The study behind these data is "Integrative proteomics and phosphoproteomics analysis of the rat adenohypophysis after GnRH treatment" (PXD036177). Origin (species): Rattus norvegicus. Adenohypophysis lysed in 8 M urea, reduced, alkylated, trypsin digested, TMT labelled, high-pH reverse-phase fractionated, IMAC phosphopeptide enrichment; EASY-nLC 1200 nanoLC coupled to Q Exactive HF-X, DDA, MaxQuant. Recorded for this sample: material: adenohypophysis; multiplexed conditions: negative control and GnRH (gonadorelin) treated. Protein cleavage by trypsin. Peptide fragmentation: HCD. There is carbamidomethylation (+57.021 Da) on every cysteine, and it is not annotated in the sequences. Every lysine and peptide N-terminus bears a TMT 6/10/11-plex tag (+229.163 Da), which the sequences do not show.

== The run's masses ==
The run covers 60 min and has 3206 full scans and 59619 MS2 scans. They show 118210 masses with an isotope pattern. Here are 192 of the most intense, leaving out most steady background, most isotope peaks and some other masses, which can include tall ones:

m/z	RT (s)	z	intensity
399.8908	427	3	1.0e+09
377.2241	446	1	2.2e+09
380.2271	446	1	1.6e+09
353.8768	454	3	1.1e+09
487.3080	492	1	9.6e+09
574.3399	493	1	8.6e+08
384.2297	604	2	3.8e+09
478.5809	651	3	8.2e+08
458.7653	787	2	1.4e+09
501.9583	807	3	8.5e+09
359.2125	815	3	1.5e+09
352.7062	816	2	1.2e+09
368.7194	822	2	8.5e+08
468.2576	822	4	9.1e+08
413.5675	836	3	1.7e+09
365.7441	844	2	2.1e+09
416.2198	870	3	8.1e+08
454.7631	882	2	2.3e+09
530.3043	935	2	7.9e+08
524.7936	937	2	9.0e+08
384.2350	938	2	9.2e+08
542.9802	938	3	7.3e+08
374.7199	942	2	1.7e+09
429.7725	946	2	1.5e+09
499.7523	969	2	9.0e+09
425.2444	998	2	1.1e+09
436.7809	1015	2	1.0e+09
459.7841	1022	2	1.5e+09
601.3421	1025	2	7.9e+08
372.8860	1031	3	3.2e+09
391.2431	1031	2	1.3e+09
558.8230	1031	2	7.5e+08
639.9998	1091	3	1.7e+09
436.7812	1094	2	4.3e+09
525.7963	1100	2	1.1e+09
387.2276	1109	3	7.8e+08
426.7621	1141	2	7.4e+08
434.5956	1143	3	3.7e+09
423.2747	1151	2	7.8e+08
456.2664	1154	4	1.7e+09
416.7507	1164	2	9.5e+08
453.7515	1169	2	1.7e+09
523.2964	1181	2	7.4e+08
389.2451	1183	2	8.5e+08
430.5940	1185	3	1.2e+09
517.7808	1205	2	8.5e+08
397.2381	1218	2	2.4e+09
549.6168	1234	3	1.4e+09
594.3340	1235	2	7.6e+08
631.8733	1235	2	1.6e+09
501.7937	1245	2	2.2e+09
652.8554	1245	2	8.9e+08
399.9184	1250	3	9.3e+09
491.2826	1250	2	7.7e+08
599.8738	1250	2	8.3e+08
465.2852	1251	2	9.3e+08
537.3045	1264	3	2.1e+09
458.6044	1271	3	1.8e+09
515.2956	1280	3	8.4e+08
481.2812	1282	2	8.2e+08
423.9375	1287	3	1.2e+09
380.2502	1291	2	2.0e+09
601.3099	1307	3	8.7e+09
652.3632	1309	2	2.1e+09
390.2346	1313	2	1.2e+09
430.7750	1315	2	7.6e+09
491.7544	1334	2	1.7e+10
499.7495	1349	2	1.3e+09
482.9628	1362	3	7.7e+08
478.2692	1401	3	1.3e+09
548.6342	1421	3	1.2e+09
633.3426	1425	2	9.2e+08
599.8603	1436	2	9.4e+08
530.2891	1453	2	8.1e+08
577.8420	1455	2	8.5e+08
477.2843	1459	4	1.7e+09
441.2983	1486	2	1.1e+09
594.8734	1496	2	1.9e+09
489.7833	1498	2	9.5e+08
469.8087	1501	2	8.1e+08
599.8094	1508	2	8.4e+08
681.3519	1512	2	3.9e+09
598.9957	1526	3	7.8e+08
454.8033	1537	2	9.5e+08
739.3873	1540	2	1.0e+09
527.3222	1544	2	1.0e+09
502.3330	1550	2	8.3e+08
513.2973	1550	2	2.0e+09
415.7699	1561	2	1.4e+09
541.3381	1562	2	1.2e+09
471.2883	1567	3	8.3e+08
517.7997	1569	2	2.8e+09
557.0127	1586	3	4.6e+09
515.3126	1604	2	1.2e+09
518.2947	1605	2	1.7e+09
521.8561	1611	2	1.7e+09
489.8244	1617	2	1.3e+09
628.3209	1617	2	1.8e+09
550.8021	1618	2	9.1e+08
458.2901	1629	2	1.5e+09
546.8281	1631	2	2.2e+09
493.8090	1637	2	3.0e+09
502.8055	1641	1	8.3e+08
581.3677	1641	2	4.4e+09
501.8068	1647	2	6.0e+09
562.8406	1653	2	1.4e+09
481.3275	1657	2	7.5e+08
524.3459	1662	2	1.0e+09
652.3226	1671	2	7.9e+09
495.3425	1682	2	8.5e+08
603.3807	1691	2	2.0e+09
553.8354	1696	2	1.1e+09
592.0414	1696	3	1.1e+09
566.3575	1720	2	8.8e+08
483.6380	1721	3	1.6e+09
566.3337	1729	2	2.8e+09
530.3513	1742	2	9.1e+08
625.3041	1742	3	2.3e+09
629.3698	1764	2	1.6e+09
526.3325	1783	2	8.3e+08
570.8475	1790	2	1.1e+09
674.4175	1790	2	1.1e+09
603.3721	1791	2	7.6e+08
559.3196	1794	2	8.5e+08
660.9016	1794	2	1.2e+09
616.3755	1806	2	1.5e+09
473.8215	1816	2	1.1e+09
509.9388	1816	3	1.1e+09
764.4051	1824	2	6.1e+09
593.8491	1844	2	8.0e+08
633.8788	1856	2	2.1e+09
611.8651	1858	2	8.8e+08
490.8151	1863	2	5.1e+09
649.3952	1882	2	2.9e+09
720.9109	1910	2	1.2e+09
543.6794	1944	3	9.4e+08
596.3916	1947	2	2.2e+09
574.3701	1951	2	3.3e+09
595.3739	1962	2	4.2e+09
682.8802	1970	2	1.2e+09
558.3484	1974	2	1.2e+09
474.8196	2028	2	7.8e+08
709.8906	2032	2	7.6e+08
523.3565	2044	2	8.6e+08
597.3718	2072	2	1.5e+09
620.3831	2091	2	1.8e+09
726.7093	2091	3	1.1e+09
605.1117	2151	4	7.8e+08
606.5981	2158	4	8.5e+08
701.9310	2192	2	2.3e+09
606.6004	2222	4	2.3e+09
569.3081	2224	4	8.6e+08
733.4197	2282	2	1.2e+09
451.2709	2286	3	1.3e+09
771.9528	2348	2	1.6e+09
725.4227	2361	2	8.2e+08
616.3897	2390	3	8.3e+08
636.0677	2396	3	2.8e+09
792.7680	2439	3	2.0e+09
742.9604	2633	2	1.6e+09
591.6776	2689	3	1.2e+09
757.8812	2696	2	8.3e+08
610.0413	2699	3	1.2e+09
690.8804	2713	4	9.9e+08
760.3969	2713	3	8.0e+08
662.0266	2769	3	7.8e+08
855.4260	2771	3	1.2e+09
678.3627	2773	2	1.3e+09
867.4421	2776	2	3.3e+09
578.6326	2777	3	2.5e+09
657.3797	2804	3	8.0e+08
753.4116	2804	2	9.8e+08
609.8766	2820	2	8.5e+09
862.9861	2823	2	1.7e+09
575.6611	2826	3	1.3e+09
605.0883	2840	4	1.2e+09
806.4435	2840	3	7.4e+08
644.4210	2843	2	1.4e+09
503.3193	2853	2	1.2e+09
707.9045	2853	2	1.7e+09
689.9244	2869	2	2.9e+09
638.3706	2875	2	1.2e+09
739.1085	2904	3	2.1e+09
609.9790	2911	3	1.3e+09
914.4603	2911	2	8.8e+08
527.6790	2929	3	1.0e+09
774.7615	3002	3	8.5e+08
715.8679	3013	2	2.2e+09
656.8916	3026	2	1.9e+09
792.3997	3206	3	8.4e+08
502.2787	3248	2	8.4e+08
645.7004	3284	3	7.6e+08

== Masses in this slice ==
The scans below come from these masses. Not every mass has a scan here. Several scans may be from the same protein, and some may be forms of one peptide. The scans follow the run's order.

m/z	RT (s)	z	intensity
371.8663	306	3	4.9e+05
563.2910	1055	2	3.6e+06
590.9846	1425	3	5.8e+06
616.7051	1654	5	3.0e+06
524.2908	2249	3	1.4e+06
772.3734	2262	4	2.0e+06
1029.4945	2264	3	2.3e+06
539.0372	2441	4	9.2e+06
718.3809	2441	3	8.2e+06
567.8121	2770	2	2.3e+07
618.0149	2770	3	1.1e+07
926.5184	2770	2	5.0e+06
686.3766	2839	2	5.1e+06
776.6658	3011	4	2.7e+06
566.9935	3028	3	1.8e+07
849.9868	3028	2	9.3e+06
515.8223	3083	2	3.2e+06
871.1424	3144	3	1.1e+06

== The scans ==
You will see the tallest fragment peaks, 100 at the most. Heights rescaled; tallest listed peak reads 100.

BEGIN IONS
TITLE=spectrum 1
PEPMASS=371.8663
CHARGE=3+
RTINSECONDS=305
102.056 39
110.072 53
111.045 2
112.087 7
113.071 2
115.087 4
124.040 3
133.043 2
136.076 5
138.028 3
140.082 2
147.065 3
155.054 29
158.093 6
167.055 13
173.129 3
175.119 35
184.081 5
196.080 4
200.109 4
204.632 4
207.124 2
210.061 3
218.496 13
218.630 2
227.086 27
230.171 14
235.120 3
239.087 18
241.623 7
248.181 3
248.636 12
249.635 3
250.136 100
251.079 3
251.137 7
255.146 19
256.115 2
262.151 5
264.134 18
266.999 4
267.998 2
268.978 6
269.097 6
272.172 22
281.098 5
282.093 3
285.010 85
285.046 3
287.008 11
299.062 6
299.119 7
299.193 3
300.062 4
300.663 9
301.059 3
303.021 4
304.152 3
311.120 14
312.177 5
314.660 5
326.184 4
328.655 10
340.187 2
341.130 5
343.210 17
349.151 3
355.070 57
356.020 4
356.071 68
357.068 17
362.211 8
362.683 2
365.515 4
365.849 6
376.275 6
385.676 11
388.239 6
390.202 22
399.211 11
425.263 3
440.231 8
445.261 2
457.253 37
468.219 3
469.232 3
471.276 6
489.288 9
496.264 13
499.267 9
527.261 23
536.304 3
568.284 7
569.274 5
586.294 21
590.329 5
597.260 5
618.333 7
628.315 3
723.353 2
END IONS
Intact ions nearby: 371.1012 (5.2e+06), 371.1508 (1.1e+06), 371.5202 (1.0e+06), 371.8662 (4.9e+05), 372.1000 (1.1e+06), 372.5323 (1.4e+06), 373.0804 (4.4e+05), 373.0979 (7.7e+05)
Annotation: 175.12 -> y1, 262.15 -> y2, 399.21 -> y3, 200.11 -> y3(2+), 496.26 -> y4, 248.64 -> y4(2+), 388.24 -> b2, 489.29 -> b3, 618.33 -> b4, 158.09 -> y1-NH3, 304.15 -> y5-H2O(2+), 471.28 -> b3-H2O, 102.06 -> imm(E), 110.07 -> imm(H), 112.09 -> imm(R-NH3), 230.17 -> intact tag
Peptide call: GTTEPHSR
Confidence in the match: very strong
From: Metastasis-associated gene family, member 2 (Mta2, B2GV01)
Probable second peptide in the scan: CHENAPR, 3+, precursor 371.52. Ions: 272.17 -> y2, 343.21 -> y3, 457.25 -> y4, 527.26 -> b2, 586.29 -> y5, 723.35 -> y6

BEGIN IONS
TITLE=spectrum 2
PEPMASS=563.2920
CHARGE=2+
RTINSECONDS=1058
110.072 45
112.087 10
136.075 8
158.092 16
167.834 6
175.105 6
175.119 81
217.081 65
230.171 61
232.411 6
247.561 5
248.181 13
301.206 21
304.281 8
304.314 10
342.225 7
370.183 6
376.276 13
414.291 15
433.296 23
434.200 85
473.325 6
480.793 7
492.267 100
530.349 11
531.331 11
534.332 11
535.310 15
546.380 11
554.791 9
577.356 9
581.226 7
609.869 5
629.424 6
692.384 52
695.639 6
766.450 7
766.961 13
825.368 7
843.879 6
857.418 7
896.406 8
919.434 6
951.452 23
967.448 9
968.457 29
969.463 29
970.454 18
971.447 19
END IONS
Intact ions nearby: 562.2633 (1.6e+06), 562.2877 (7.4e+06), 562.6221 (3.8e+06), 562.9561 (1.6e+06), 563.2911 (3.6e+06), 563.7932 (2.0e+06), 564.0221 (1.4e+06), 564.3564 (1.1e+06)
Annotation: 175.12 -> y1, 434.20 -> y4, 825.37 -> y7, 301.21 -> b1, 414.29 -> b2, 577.36 -> b3, 692.38 -> b4, 951.45 -> b7, 158.09 -> y1-NH3, 112.09 -> imm(R-NH3), 136.08 -> imm(Y), 230.17 -> intact tag
Peptide call: AIYDSGDR
Confidence in the match: strong
From: Nuclear RNA export factor 1 (Nxf1, O88984)

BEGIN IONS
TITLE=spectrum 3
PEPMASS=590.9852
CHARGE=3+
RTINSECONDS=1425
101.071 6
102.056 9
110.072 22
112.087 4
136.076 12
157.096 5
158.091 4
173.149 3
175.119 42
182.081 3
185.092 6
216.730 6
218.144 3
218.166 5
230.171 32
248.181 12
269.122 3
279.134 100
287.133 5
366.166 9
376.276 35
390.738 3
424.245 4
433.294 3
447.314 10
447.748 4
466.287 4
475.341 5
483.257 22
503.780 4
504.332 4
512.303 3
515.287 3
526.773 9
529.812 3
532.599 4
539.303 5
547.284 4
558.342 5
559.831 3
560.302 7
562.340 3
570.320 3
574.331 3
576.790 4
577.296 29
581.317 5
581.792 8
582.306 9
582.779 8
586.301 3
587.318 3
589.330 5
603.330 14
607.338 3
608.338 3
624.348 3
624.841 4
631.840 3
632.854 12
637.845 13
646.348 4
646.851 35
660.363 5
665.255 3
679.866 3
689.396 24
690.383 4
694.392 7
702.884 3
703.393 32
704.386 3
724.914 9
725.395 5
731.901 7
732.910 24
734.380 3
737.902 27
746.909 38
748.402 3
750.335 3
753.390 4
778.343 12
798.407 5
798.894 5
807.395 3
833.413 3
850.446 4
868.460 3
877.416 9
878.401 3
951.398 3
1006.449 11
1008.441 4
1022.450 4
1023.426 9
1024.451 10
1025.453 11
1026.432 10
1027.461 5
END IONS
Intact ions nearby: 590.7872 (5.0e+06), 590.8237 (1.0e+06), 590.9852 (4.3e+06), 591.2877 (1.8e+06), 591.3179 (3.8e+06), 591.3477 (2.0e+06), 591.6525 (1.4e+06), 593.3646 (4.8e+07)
Annotation: 182.08 -> y1, 279.13 -> y2, 366.17 -> y3, 424.25 -> b2, 390.74 -> b5(2+), 503.78 -> b7(2+), 539.30 -> b8(2+), 603.33 -> b9(2+), 646.85 -> b10(2+), 703.39 -> b11(2+), 746.91 -> b12(2+), 637.85 -> b10-H2O(2+), 694.39 -> b11-H2O(2+), 737.90 -> b12-H2O(2+), 269.12 -> internal AQS-H2O, 287.13 -> internal AQS, 101.07 -> imm(Q), 102.06 -> imm(E), 110.07 -> imm(H), 112.09 -> imm(R-NH3), 136.08 -> imm(Y), 230.17 -> intact tag
Peptide call: GHLSRPEAQSLSPY
Confidence in the match: very strong
From: Metastasis-associated gene family, member 2 (Mta2, B2GV01)

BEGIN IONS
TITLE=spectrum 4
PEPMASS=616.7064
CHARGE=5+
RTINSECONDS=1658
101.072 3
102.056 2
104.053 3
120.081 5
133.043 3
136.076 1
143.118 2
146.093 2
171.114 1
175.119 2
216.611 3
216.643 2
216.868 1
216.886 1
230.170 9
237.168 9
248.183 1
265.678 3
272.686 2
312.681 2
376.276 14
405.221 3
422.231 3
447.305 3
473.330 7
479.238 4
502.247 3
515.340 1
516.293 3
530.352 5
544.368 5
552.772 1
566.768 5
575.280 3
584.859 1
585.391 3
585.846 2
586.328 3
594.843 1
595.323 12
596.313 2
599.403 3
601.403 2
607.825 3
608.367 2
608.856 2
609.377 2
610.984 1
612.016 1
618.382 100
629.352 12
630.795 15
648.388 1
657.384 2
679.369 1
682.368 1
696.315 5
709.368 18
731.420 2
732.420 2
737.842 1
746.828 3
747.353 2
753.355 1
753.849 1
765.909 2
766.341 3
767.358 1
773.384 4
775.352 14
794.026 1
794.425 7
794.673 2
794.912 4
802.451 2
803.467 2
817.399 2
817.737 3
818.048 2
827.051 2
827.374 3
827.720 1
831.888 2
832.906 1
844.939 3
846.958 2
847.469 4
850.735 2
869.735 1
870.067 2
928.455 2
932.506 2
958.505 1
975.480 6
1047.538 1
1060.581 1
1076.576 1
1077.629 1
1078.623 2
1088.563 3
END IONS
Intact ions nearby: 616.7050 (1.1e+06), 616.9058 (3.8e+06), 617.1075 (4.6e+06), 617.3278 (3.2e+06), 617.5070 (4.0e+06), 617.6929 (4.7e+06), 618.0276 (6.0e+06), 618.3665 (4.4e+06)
Annotation: 376.28 -> y1, 473.33 -> y2, 237.17 -> y2(2+), 530.35 -> y3, 265.68 -> y3(2+), 585.85 -> y9(2+), 629.35 -> y10(2+), 709.37 -> y11(2+), 765.91 -> y12(2+), 794.43 -> y13(2+), 844.94 -> y14(2+), 422.23 -> b6(2+), 502.25 -> b7(2+), 566.77 -> b8(2+), 630.80 -> b9(2+), 696.32 -> b10(2+), 746.83 -> b11(2+), 775.35 -> b12(2+), 831.89 -> b13(2+), 794.03 -> b19(3+), 827.05 -> b20(3+), 850.74 -> b21(3+), 869.74 -> b22(3+), 737.84 -> b11-H2O(2+), 766.34 -> b12-H2O(2+), 101.07 -> imm(Q), 102.06 -> imm(E), 104.05 -> imm(M), 133.04 -> imm(C(cam)), 230.17 -> intact tag, 870.07 -> b22(3+) isotope
Peptide call: GAVRDDCEQMTGLCSCRPGVAGPK
Confidence in the match: very strong
From: Agrin (Agrn, P25304)

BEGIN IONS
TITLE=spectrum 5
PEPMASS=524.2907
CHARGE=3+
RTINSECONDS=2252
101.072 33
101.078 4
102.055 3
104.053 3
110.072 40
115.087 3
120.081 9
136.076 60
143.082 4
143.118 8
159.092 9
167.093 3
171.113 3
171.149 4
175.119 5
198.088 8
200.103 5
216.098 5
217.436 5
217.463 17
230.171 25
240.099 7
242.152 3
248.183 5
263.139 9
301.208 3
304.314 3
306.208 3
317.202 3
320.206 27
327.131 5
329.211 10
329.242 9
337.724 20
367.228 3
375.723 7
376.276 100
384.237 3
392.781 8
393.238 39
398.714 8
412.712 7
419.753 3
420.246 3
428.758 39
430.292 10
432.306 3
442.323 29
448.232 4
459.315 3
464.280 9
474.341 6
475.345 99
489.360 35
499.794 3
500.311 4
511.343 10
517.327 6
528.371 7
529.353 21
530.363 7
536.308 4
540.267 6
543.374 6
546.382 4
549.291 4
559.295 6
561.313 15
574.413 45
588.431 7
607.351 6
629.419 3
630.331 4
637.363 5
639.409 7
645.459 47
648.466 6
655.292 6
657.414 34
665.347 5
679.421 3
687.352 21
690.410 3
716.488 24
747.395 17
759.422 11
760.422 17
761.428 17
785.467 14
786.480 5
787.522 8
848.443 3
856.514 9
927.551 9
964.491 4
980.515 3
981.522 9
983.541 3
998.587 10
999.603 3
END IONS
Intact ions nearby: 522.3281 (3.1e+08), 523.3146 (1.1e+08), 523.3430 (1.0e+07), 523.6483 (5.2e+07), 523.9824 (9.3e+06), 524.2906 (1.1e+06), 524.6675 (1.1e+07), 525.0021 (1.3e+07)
Annotation: nothing assigned
Peptide call: no peptide assigned
Seems to contain ions of: VLSQQAAAVVK, 3+, precursor 524.67. Ions: 376.28 -> y1, 442.32 -> b2, 475.35 -> y2, 529.35 -> b3, 574.41 -> y3, 657.41 -> b4, 716.49 -> y5, 785.47 -> b5, 787.52 -> y6, 856.51 -> b6, 927.55 -> b7, 998.59 -> b8

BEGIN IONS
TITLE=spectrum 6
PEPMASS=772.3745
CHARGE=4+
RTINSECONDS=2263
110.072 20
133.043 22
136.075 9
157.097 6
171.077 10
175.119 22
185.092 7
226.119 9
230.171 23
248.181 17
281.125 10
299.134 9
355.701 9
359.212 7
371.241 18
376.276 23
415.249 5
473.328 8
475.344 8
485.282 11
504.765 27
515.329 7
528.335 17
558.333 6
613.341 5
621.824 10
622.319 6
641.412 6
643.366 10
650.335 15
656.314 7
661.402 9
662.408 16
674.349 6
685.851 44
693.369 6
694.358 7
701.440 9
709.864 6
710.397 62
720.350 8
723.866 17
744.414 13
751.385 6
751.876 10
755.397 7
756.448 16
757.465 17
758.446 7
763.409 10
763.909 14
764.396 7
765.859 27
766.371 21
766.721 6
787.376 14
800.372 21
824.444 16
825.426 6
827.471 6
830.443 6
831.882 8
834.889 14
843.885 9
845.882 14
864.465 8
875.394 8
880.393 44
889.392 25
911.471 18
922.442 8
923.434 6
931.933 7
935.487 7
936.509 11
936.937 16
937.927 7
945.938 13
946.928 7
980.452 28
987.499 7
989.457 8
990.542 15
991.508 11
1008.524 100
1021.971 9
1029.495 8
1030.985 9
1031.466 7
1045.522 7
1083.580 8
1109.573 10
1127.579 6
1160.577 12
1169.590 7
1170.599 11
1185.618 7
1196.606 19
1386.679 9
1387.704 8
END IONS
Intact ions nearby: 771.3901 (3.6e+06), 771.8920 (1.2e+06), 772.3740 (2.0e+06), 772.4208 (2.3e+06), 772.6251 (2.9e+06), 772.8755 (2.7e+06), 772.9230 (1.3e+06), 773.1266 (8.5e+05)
Annotation: 175.12 -> y1, 371.24 -> y3, 485.28 -> y4, 613.34 -> y5, 710.40 -> y6, 355.70 -> y6(2+), 824.44 -> y7, 911.47 -> y8, 1008.52 -> y9, 504.77 -> y9(2+), 1109.57 -> y10, 1196.61 -> y11, 415.25 -> b2, 528.34 -> b3, 641.41 -> b4, 756.45 -> b5, 990.54 -> b7, 621.82 -> b9(2+), 650.34 -> b10(2+), 685.85 -> b11(2+), 765.86 -> b12(2+), 845.88 -> b13(2+), 889.39 -> b14(2+), 945.94 -> b15(2+), 989.46 -> b16(2+), 693.37 -> y6-NH3, 991.51 -> y9-NH3, 880.39 -> b14-H2O(2+), 936.94 -> b15-H2O(2+), 1030.99 -> b17-H2O(2+), 1031.47 -> b17-NH3(2+), 1029.50 -> p(3+), 157.10 -> internal PS-CO, 185.09 -> internal PS, 226.12 -> internal PQ, 281.13 -> internal PSN-H2O, 299.13 -> internal PSN, 110.07 -> imm(H), 133.04 -> imm(C(cam)), 136.08 -> imm(Y), 230.17 -> intact tag
Peptide call: QGLLDAYHDGACCSLSTPSNPQNPVR
Confidence in the match: very strong
From: Nuclear RNA export factor 1 (Nxf1, O88984)

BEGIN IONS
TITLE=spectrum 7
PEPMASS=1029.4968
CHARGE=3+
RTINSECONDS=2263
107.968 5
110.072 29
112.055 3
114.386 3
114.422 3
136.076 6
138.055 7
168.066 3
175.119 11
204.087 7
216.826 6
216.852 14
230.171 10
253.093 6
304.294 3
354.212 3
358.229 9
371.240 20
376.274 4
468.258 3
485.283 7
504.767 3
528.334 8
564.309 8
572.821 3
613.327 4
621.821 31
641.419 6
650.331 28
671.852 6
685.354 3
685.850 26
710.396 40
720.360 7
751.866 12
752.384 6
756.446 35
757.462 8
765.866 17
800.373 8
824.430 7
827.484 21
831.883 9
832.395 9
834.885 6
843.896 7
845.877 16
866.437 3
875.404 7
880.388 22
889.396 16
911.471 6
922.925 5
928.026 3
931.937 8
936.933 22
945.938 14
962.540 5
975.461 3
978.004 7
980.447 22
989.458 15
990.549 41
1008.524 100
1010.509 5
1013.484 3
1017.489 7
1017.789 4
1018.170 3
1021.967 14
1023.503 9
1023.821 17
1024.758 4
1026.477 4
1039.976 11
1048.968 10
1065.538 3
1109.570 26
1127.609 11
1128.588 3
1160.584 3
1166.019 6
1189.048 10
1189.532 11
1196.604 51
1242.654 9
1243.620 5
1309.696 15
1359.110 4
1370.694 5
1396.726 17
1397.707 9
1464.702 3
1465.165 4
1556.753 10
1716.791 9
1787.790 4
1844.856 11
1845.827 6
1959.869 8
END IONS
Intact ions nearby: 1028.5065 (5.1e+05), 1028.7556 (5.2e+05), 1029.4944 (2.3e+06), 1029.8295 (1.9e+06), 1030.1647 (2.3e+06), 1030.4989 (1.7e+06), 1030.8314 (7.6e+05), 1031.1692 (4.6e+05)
Same neutral mass as scan 6, at another charge and at about the same time. Shared peaks include scan 6's y3, y4, y6, y8, y9, y9(2+), y10 and y11.
Annotation: 175.12 -> y1, 371.24 -> y3, 485.28 -> y4, 710.40 -> y6, 911.47 -> y8, 1008.52 -> y9, 504.77 -> y9(2+), 1109.57 -> y10, 1196.60 -> y11, 1309.70 -> y12, 1396.73 -> y13, 1556.75 -> y14, 1716.79 -> y15, 1844.86 -> y17, 922.93 -> y17(2+), 1959.87 -> y18, 980.45 -> y18(2+), 1048.97 -> y19(2+), 1166.02 -> y21(2+), 358.23 -> b1, 528.33 -> b3, 641.42 -> b4, 756.45 -> b5, 827.48 -> b6, 990.55 -> b7, 1127.61 -> b8, 564.31 -> b8(2+), 621.82 -> b9(2+), 650.33 -> b10(2+), 1370.69 -> b11, 685.85 -> b11(2+), 765.87 -> b12(2+), 845.88 -> b13(2+), 889.40 -> b14(2+), 945.94 -> b15(2+), 989.46 -> b16(2+), 1039.98 -> b17(2+), 1189.05 -> b20(2+), 354.21 -> y3-NH3, 468.26 -> y4-NH3, 880.39 -> b14-H2O(2+), 936.93 -> b15-H2O(2+), 1023.82 -> p-NH3(3+), 253.09 -> internal HD, 110.07 -> imm(H), 136.08 -> imm(Y), 230.17 -> intact tag
Peptide call: QGLLDAYHDGACCSLSTPSNPQNPVR
Confidence in the match: very strong
From: Nuclear RNA export factor 1 (Nxf1, O88984)

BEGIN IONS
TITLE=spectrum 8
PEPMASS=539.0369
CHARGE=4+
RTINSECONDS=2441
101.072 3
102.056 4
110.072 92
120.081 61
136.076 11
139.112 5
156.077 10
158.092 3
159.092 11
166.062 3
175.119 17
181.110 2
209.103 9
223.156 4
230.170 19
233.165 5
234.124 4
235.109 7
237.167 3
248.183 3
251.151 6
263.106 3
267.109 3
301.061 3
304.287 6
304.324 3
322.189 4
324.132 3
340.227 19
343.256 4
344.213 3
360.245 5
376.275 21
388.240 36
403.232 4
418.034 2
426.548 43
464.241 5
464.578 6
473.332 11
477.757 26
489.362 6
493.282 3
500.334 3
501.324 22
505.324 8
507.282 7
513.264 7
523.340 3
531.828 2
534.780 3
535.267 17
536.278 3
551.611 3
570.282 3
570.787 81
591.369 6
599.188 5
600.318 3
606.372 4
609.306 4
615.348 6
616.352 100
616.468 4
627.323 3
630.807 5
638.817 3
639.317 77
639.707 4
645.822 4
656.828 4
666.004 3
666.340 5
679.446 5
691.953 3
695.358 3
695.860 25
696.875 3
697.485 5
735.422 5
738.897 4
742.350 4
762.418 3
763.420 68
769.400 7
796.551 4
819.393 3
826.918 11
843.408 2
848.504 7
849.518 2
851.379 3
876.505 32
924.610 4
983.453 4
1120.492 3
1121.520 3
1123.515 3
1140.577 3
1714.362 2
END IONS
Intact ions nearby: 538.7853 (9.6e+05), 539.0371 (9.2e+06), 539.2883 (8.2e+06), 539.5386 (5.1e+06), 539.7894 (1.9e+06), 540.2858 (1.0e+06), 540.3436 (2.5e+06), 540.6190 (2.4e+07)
Annotation: 175.12 -> y1, 322.19 -> y2, 679.45 -> y3, 340.23 -> y3(2+), 477.76 -> y5(2+), 535.27 -> y6(2+), 1140.58 -> y7, 570.79 -> y7(2+), 639.32 -> y8(2+), 426.55 -> y8(3+), 695.86 -> y9(2+), 464.24 -> y9(3+), 769.40 -> y10(2+), 513.26 -> y10(3+), 551.61 -> y11(3+), 388.24 -> b2, 501.32 -> b3, 616.35 -> b4, 763.42 -> b5, 876.51 -> b6, 507.28 -> b7(2+), 600.32 -> b9(2+), 158.09 -> y1-NH3, 630.81 -> y8-NH3(2+), 360.25 -> a2, 473.33 -> a3, 735.42 -> a5, 848.50 -> a6, 534.78 -> p-NH3(4+), 181.11 -> internal HA-CO, 209.10 -> internal HA, 223.16 -> internal LH-CO, 251.15 -> internal LH, 324.13 -> internal HAD, 110.07 -> imm(H), 120.08 -> imm(F), 230.17 -> intact tag, 464.58 -> y9(3+) isotope
Peptide call: GTIN[+0.9840]FLHADCDKFR
Confidence in the match: very strong
From: Endoplasmic reticulum resident protein 44 (Erp44, A6KJF6)

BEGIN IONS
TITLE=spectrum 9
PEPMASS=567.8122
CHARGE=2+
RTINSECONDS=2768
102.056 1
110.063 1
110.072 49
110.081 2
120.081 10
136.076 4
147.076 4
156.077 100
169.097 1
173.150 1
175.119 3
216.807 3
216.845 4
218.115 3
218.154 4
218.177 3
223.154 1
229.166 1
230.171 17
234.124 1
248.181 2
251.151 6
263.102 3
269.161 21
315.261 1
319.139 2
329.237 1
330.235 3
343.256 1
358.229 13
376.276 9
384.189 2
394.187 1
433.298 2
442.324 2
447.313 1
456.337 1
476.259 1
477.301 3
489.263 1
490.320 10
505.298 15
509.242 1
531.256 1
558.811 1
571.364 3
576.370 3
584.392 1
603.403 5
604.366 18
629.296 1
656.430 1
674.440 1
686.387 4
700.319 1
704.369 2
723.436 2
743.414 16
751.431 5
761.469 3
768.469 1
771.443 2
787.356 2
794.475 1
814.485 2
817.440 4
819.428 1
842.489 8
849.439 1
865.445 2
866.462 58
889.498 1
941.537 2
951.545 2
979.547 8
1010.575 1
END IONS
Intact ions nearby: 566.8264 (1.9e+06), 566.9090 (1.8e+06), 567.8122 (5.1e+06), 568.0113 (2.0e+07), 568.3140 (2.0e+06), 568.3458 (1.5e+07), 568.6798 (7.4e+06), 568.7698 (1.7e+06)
Annotation: 156.08 -> y1, 269.16 -> y2, 384.19 -> y3, 531.26 -> y4, 358.23 -> b1, 505.30 -> b2, 604.37 -> b3, 751.43 -> b4, 866.46 -> b5, 979.55 -> b6, 251.15 -> y2-H2O, 849.44 -> b5-NH3, 330.24 -> a1, 477.30 -> a2, 576.37 -> a3, 723.44 -> a4, 951.55 -> a6, 558.81 -> p-H2O(2+), 263.10 -> internal FD, 509.24 -> internal FVFD, 110.07 -> imm(H), 120.08 -> imm(F), 230.17 -> intact tag
Peptide call: QFVFDLH
Confidence in the match: strong
Next best: QFVFDIH (very weak)
The sequence fits with Ile and with Leu.
From: Endoplasmic reticulum resident protein 44 (Erp44, A6KJF6)

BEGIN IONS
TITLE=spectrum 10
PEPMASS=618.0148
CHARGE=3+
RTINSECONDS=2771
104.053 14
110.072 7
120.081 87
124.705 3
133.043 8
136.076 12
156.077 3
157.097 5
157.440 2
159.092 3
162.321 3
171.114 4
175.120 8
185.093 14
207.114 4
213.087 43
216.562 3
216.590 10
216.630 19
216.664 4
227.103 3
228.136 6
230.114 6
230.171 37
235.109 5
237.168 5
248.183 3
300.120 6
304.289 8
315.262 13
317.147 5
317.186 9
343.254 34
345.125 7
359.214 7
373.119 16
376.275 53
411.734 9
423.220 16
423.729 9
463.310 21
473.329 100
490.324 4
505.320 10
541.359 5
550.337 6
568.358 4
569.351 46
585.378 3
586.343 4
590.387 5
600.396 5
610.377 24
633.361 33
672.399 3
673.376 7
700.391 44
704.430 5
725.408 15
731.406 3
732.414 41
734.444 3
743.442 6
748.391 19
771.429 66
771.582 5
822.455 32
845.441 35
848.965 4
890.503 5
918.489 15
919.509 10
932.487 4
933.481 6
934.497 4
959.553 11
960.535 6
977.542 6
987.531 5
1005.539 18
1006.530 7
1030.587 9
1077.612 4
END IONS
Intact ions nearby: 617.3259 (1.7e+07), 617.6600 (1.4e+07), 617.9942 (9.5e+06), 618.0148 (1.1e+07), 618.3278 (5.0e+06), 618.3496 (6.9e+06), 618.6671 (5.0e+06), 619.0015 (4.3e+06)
Annotation: 376.28 -> y1, 463.31 -> y2, 610.38 -> y3, 725.41 -> y4, 822.46 -> y5, 411.73 -> y5(2+), 359.21 -> b1, 569.35 -> b3, 732.41 -> b4, 959.55 -> b7, 1030.59 -> b8, 933.48 -> y7-NH3, 541.36 -> a3, 228.14 -> internal IGG, 120.08 -> imm(F), 136.08 -> imm(Y), 230.17 -> intact tag
Peptide call: EPLYIGGAPDFSK
Confidence in the match: very strong
From: Agrin (Agrn, P25304)
Probable second peptide in the scan: LPEMAFSPDCPK, 3+, precursor 617.33. Ions: 473.33 -> y2, 633.36 -> y3, 700.39 -> b4, 748.39 -> y4, 771.43 -> b5, 845.44 -> y5

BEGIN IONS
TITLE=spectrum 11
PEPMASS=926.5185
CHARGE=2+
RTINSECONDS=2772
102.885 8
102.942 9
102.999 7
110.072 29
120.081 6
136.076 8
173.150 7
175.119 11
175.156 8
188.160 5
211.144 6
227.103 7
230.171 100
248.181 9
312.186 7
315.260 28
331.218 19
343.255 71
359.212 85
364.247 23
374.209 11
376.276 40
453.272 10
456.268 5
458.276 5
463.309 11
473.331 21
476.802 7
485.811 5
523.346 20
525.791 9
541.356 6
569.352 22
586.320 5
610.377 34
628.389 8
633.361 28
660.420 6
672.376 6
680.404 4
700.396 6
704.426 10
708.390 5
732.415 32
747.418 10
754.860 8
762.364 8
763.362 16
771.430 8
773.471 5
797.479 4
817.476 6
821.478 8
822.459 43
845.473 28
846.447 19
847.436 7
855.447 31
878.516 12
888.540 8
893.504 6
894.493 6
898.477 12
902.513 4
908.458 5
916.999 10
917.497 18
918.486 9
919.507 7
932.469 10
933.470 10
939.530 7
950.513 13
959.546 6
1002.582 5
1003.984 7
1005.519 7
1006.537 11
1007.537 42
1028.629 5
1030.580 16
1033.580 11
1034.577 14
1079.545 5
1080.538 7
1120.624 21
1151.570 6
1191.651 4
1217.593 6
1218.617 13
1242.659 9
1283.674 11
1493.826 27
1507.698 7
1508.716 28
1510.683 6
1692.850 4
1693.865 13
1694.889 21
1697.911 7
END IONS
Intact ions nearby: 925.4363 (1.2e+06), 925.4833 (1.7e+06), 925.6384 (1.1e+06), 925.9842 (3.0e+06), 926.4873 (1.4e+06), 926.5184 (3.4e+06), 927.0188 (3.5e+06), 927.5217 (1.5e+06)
The same neutral mass as scan 10, in a different charge state and at about the same time. The peaks in common include scan 10's b3, b4, b7, b8, y1, y2, y3 and y5.
Annotation: 376.28 -> y1, 463.31 -> y2, 610.38 -> y3, 822.46 -> y5, 893.50 -> y6, 950.51 -> y7, 1007.54 -> y8, 1120.62 -> y9, 1283.67 -> y10, 1493.83 -> y12, 747.42 -> y12(2+), 359.21 -> b1, 456.27 -> b2, 569.35 -> b3, 732.42 -> b4, 902.51 -> b6, 959.55 -> b7, 1030.58 -> b8, 1242.66 -> b10, 331.22 -> a1, 541.36 -> a3, 1002.58 -> a8, 374.21 -> internal PLY, 120.08 -> imm(F), 136.08 -> imm(Y), 230.17 -> intact tag
Peptide call: EPLYIGGAPDFSK
Confidence in the match: very strong
From: Agrin (Agrn, P25304)

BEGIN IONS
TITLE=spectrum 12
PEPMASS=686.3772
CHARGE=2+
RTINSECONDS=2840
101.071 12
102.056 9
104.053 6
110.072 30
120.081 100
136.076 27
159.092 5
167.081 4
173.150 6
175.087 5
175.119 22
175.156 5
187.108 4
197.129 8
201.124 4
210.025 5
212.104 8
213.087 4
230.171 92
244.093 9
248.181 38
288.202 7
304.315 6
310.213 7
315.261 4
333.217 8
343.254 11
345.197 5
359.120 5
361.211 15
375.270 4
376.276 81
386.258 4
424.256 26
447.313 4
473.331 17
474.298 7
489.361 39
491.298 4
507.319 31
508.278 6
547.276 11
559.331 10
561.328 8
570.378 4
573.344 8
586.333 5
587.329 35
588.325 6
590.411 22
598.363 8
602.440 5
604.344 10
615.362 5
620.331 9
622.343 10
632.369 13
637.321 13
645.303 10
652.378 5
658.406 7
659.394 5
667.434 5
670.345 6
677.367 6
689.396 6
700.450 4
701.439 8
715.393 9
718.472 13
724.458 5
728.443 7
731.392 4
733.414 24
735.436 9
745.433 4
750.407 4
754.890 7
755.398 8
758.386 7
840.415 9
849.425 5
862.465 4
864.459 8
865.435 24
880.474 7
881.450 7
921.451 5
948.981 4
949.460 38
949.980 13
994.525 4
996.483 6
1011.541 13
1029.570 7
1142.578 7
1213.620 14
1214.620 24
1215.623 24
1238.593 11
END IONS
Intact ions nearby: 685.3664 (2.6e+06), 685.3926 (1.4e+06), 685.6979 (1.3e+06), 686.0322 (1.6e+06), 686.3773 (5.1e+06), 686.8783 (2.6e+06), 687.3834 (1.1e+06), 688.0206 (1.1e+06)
Annotation: 376.28 -> y1, 507.32 -> y2, 622.34 -> y3, 735.44 -> y4, 1011.54 -> y6, 361.21 -> b1, 508.28 -> b2, 637.32 -> b3, 750.41 -> b4, 865.44 -> b5, 996.48 -> b6, 333.22 -> a1, 677.37 -> p-H2O(2+), 102.06 -> imm(E), 104.05 -> imm(M), 120.08 -> imm(F), 230.17 -> intact tag
Peptide call: MFELDMK
Confidence in the match: very strong
From: Poly(A) polymerase (Papola, A0A8I6A6U9)

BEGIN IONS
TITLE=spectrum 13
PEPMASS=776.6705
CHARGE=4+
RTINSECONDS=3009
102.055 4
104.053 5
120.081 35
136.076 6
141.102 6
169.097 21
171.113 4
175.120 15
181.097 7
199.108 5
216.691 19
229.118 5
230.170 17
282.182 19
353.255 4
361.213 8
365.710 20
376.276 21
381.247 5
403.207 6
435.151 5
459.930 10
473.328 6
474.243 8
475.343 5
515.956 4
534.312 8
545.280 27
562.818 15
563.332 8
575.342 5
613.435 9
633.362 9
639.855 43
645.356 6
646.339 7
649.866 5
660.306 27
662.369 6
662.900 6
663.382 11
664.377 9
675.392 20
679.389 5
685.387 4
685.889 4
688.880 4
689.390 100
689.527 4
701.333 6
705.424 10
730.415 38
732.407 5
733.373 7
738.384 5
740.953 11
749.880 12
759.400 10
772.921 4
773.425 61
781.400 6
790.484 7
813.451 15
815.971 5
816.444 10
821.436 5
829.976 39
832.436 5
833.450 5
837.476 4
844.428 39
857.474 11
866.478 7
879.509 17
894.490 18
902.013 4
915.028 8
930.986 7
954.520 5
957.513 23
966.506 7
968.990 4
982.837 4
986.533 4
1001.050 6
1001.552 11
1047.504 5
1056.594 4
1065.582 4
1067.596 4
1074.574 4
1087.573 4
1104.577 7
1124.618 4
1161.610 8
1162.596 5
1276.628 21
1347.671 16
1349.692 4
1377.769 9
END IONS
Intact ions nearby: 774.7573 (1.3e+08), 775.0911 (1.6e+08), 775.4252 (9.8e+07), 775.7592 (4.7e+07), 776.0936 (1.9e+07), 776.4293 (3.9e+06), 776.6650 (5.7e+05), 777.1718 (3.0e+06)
Annotation: 376.28 -> y1, 633.36 -> y3, 730.42 -> y4, 365.71 -> y4(2+), 1161.61 -> y19(2+), 781.40 -> b5, 894.49 -> b6, 649.87 -> b10(2+), 685.39 -> b11(2+), 816.44 -> b13(2+), 957.51 -> y6-NH3, 102.06 -> imm(E), 104.05 -> imm(M), 120.08 -> imm(F), 230.17 -> intact tag, 685.89 -> b11(2+) isotope
Peptide call: LDGHELPPPIAFDVEAPTMLPPCK via the M+1 peak
Confidence in the match: moderate
From: Nuclear RNA export factor 1 (Nxf1, O88984), if the peptide is right

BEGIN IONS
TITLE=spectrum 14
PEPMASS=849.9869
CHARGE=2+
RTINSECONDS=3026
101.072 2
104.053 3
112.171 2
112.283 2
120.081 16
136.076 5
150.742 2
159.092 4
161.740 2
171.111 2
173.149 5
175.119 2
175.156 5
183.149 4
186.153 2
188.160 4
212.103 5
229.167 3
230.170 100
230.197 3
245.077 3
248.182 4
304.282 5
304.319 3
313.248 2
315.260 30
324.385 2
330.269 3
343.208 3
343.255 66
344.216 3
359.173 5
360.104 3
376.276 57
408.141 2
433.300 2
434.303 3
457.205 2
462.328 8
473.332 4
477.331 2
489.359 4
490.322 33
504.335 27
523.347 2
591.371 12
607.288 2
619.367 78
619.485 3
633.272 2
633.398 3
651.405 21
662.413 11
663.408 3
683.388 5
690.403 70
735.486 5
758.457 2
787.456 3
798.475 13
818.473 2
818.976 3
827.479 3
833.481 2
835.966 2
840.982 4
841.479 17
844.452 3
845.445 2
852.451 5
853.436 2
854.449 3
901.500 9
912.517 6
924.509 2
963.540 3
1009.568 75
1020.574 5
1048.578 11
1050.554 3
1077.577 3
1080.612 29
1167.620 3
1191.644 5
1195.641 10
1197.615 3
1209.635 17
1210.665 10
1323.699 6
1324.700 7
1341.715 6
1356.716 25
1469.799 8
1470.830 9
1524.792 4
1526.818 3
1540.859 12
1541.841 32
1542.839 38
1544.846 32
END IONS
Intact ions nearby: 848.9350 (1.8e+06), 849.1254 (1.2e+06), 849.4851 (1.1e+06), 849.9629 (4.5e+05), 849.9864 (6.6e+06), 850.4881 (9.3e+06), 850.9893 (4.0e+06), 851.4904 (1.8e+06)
Annotation: 376.28 -> y1, 504.34 -> y2, 651.41 -> y3, 798.48 -> y4, 912.52 -> y5, 1009.57 -> y6, 1080.61 -> y7, 1356.72 -> y9, 343.26 -> b1, 490.32 -> b2, 619.37 -> b3, 690.40 -> b4, 787.46 -> b5, 901.50 -> b6, 1048.58 -> b7, 1195.64 -> b8, 1323.70 -> b9, 633.40 -> y3-H2O, 1191.64 -> y8-H2O, 315.26 -> a1, 462.33 -> a2, 591.37 -> a3, 662.41 -> a4, 1020.57 -> a7, 840.98 -> p-H2O(2+), 841.48 -> p-NH3(2+), 212.10 -> internal PN, 359.17 -> internal PNF, 101.07 -> imm(Q), 120.08 -> imm(F), 230.17 -> intact tag, 1324.70 -> b9 isotope
Peptide call: LFEAPNFFQK
Confidence in the match: very strong
From: Poly(A) polymerase (Papola, A0A8I6A6U9)

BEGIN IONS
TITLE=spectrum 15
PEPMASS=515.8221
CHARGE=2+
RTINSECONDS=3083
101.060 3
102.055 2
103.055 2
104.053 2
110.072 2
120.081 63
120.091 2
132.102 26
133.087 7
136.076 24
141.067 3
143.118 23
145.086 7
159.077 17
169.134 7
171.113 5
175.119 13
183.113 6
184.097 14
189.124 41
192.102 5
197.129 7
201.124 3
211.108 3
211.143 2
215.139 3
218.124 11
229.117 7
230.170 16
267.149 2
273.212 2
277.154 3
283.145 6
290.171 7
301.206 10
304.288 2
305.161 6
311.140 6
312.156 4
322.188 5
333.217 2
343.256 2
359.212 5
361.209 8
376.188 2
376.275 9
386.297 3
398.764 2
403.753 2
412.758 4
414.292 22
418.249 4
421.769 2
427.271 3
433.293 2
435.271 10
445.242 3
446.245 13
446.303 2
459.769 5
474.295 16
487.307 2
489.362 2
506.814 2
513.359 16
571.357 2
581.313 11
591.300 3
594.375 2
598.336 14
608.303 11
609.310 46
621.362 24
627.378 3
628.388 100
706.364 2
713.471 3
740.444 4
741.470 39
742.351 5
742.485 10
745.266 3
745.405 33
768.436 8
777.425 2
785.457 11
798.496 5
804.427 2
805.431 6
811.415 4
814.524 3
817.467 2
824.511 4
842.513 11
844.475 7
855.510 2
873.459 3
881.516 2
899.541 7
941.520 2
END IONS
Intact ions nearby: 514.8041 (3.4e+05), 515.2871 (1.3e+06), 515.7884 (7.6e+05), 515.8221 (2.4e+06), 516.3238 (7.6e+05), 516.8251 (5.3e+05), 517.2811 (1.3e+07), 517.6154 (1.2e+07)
Annotation: 132.10 -> y1, 189.12 -> y2, 290.17 -> y3, 301.21 -> b1, 414.29 -> b2, 513.36 -> b3, 628.39 -> b4, 741.47 -> b5, 842.51 -> b6, 899.54 -> b7, 171.11 -> y2-H2O, 824.51 -> b6-H2O, 273.21 -> a1, 386.30 -> a2, 814.52 -> a6, 506.81 -> p-H2O(2+), 230.17 -> intact tag
Peptide call: AIVDLTGL
Confidence in the match: very strong
From: TNF receptor-associated factor (Traf2, B5DFH7)

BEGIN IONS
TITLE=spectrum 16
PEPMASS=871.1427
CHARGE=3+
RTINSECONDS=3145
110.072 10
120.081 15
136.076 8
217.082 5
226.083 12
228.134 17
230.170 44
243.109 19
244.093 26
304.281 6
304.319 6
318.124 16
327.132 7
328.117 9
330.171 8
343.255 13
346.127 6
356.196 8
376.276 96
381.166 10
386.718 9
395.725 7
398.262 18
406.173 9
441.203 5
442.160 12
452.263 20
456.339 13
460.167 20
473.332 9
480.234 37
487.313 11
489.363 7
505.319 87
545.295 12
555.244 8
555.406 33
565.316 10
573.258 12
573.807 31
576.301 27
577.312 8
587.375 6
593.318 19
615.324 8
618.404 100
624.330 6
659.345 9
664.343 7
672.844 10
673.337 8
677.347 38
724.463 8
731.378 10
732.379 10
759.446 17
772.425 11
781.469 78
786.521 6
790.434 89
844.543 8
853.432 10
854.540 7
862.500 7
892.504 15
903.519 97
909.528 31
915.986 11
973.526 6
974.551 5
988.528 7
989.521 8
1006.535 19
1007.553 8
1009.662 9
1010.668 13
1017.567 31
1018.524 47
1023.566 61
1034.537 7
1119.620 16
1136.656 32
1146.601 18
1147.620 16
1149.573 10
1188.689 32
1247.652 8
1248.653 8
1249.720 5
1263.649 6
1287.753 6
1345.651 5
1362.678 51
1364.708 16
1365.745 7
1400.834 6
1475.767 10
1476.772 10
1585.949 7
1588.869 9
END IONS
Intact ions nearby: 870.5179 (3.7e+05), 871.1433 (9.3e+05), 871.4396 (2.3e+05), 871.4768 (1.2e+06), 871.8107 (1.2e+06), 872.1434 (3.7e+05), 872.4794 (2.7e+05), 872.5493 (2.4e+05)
Annotation: 376.28 -> y1, 505.32 -> y2, 618.40 -> y3, 781.47 -> y4, 909.53 -> y5, 1023.57 -> y6, 1136.66 -> y7, 1249.72 -> y8, 576.30 -> b3, 677.35 -> b4, 790.43 -> b5, 903.52 -> b6, 1017.57 -> b7, 1146.60 -> b8, 1247.65 -> b9, 1362.68 -> b10, 1475.77 -> b11, 1588.87 -> b12, 487.31 -> y2-H2O, 892.50 -> y5-NH3, 1006.54 -> y6-NH3, 1119.62 -> y7-NH3, 659.35 -> b4-H2O, 772.43 -> b5-H2O, 1345.65 -> b10-NH3, 217.08 -> internal TD, 226.08 -> internal NE-H2O, 228.13 -> internal LN, 243.11 -> internal NQ, 244.09 -> internal NE, 328.12 -> internal ETD-H2O, 346.13 -> internal ETD, 356.20 -> internal LNQ, 406.17 -> internal NQY, 460.17 -> internal NETD, 136.08 -> imm(Y), 230.17 -> intact tag, 1248.65 -> b9 isotope, 1476.77 -> b11 isotope
Peptide call: CSVTLLNETDILNQYLEK
Confidence in the match: very strong
From: Metastasis-associated gene family, member 2 (Mta2, B2GV01)

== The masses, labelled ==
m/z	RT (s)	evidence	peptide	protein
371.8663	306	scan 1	GTTEPHSR	Mta2
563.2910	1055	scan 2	AIYDSGDR	Nxf1
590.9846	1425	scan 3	GHLSRPEAQSLSPY	Mta2
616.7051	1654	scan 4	GAVRDDCEQMTGLCSCRPGVAGPK	Agrn
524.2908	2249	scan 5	unknown	-
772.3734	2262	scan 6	QGLLDAYHDGACCSLSTPSNPQNPVR	Nxf1
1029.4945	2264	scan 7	QGLLDAYHDGACCSLSTPSNPQNPVR	Nxf1
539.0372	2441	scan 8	GTIN[+0.9840]FLHADCDKFR	Erp44
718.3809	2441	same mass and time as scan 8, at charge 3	GTIN[+0.9840]FLHADCDKFR	Erp44
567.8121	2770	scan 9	QFVFDLH	Erp44
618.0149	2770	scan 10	EPLYIGGAPDFSK	Agrn
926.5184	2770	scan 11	EPLYIGGAPDFSK	Agrn
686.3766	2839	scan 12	MFELDMK	Papola
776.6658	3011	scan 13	LDGHELPPPIAFDVEAPTMLPPCK via the M+1 peak (uncertain)	Nxf1, if the peptide is right
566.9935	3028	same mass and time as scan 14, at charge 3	LFEAPNFFQK	Papola
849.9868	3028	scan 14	LFEAPNFFQK	Papola
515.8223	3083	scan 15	AIVDLTGL	Traf2
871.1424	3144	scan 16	CSVTLLNETDILNQYLEK	Mta2

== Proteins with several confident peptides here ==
- Scans 1, 3 and 16: 3 peptides of Metastasis-associated gene family, member 2 (Mta2, B2GV01). These scans cover residues 106-123 and 416-437 of its 668 residues.
- Scans 2, 6 and 7: 2 peptides of Nuclear RNA export factor 1 (Nxf1, O88984). These scans cover residues 395-428 of its 618 residues. Scan 13 may belong here too.
- Scans 4, 10 and 11: 2 peptides of Agrin (Agrn, P25304). These scans cover residues 748-771 and 1656-1668 of its 1959 residues.
- Scans 8 and 9: 2 peptides of Endoplasmic reticulum resident protein 44 (Erp44, A6KJF6). These scans cover residues 292-305 and 346-352 of its 406 residues.
- Scans 12 and 14: 2 peptides of Poly(A) polymerase (Papola, A0A8I6A6U9). These scans cover residues 376-385 and 491-497 of its 754 residues.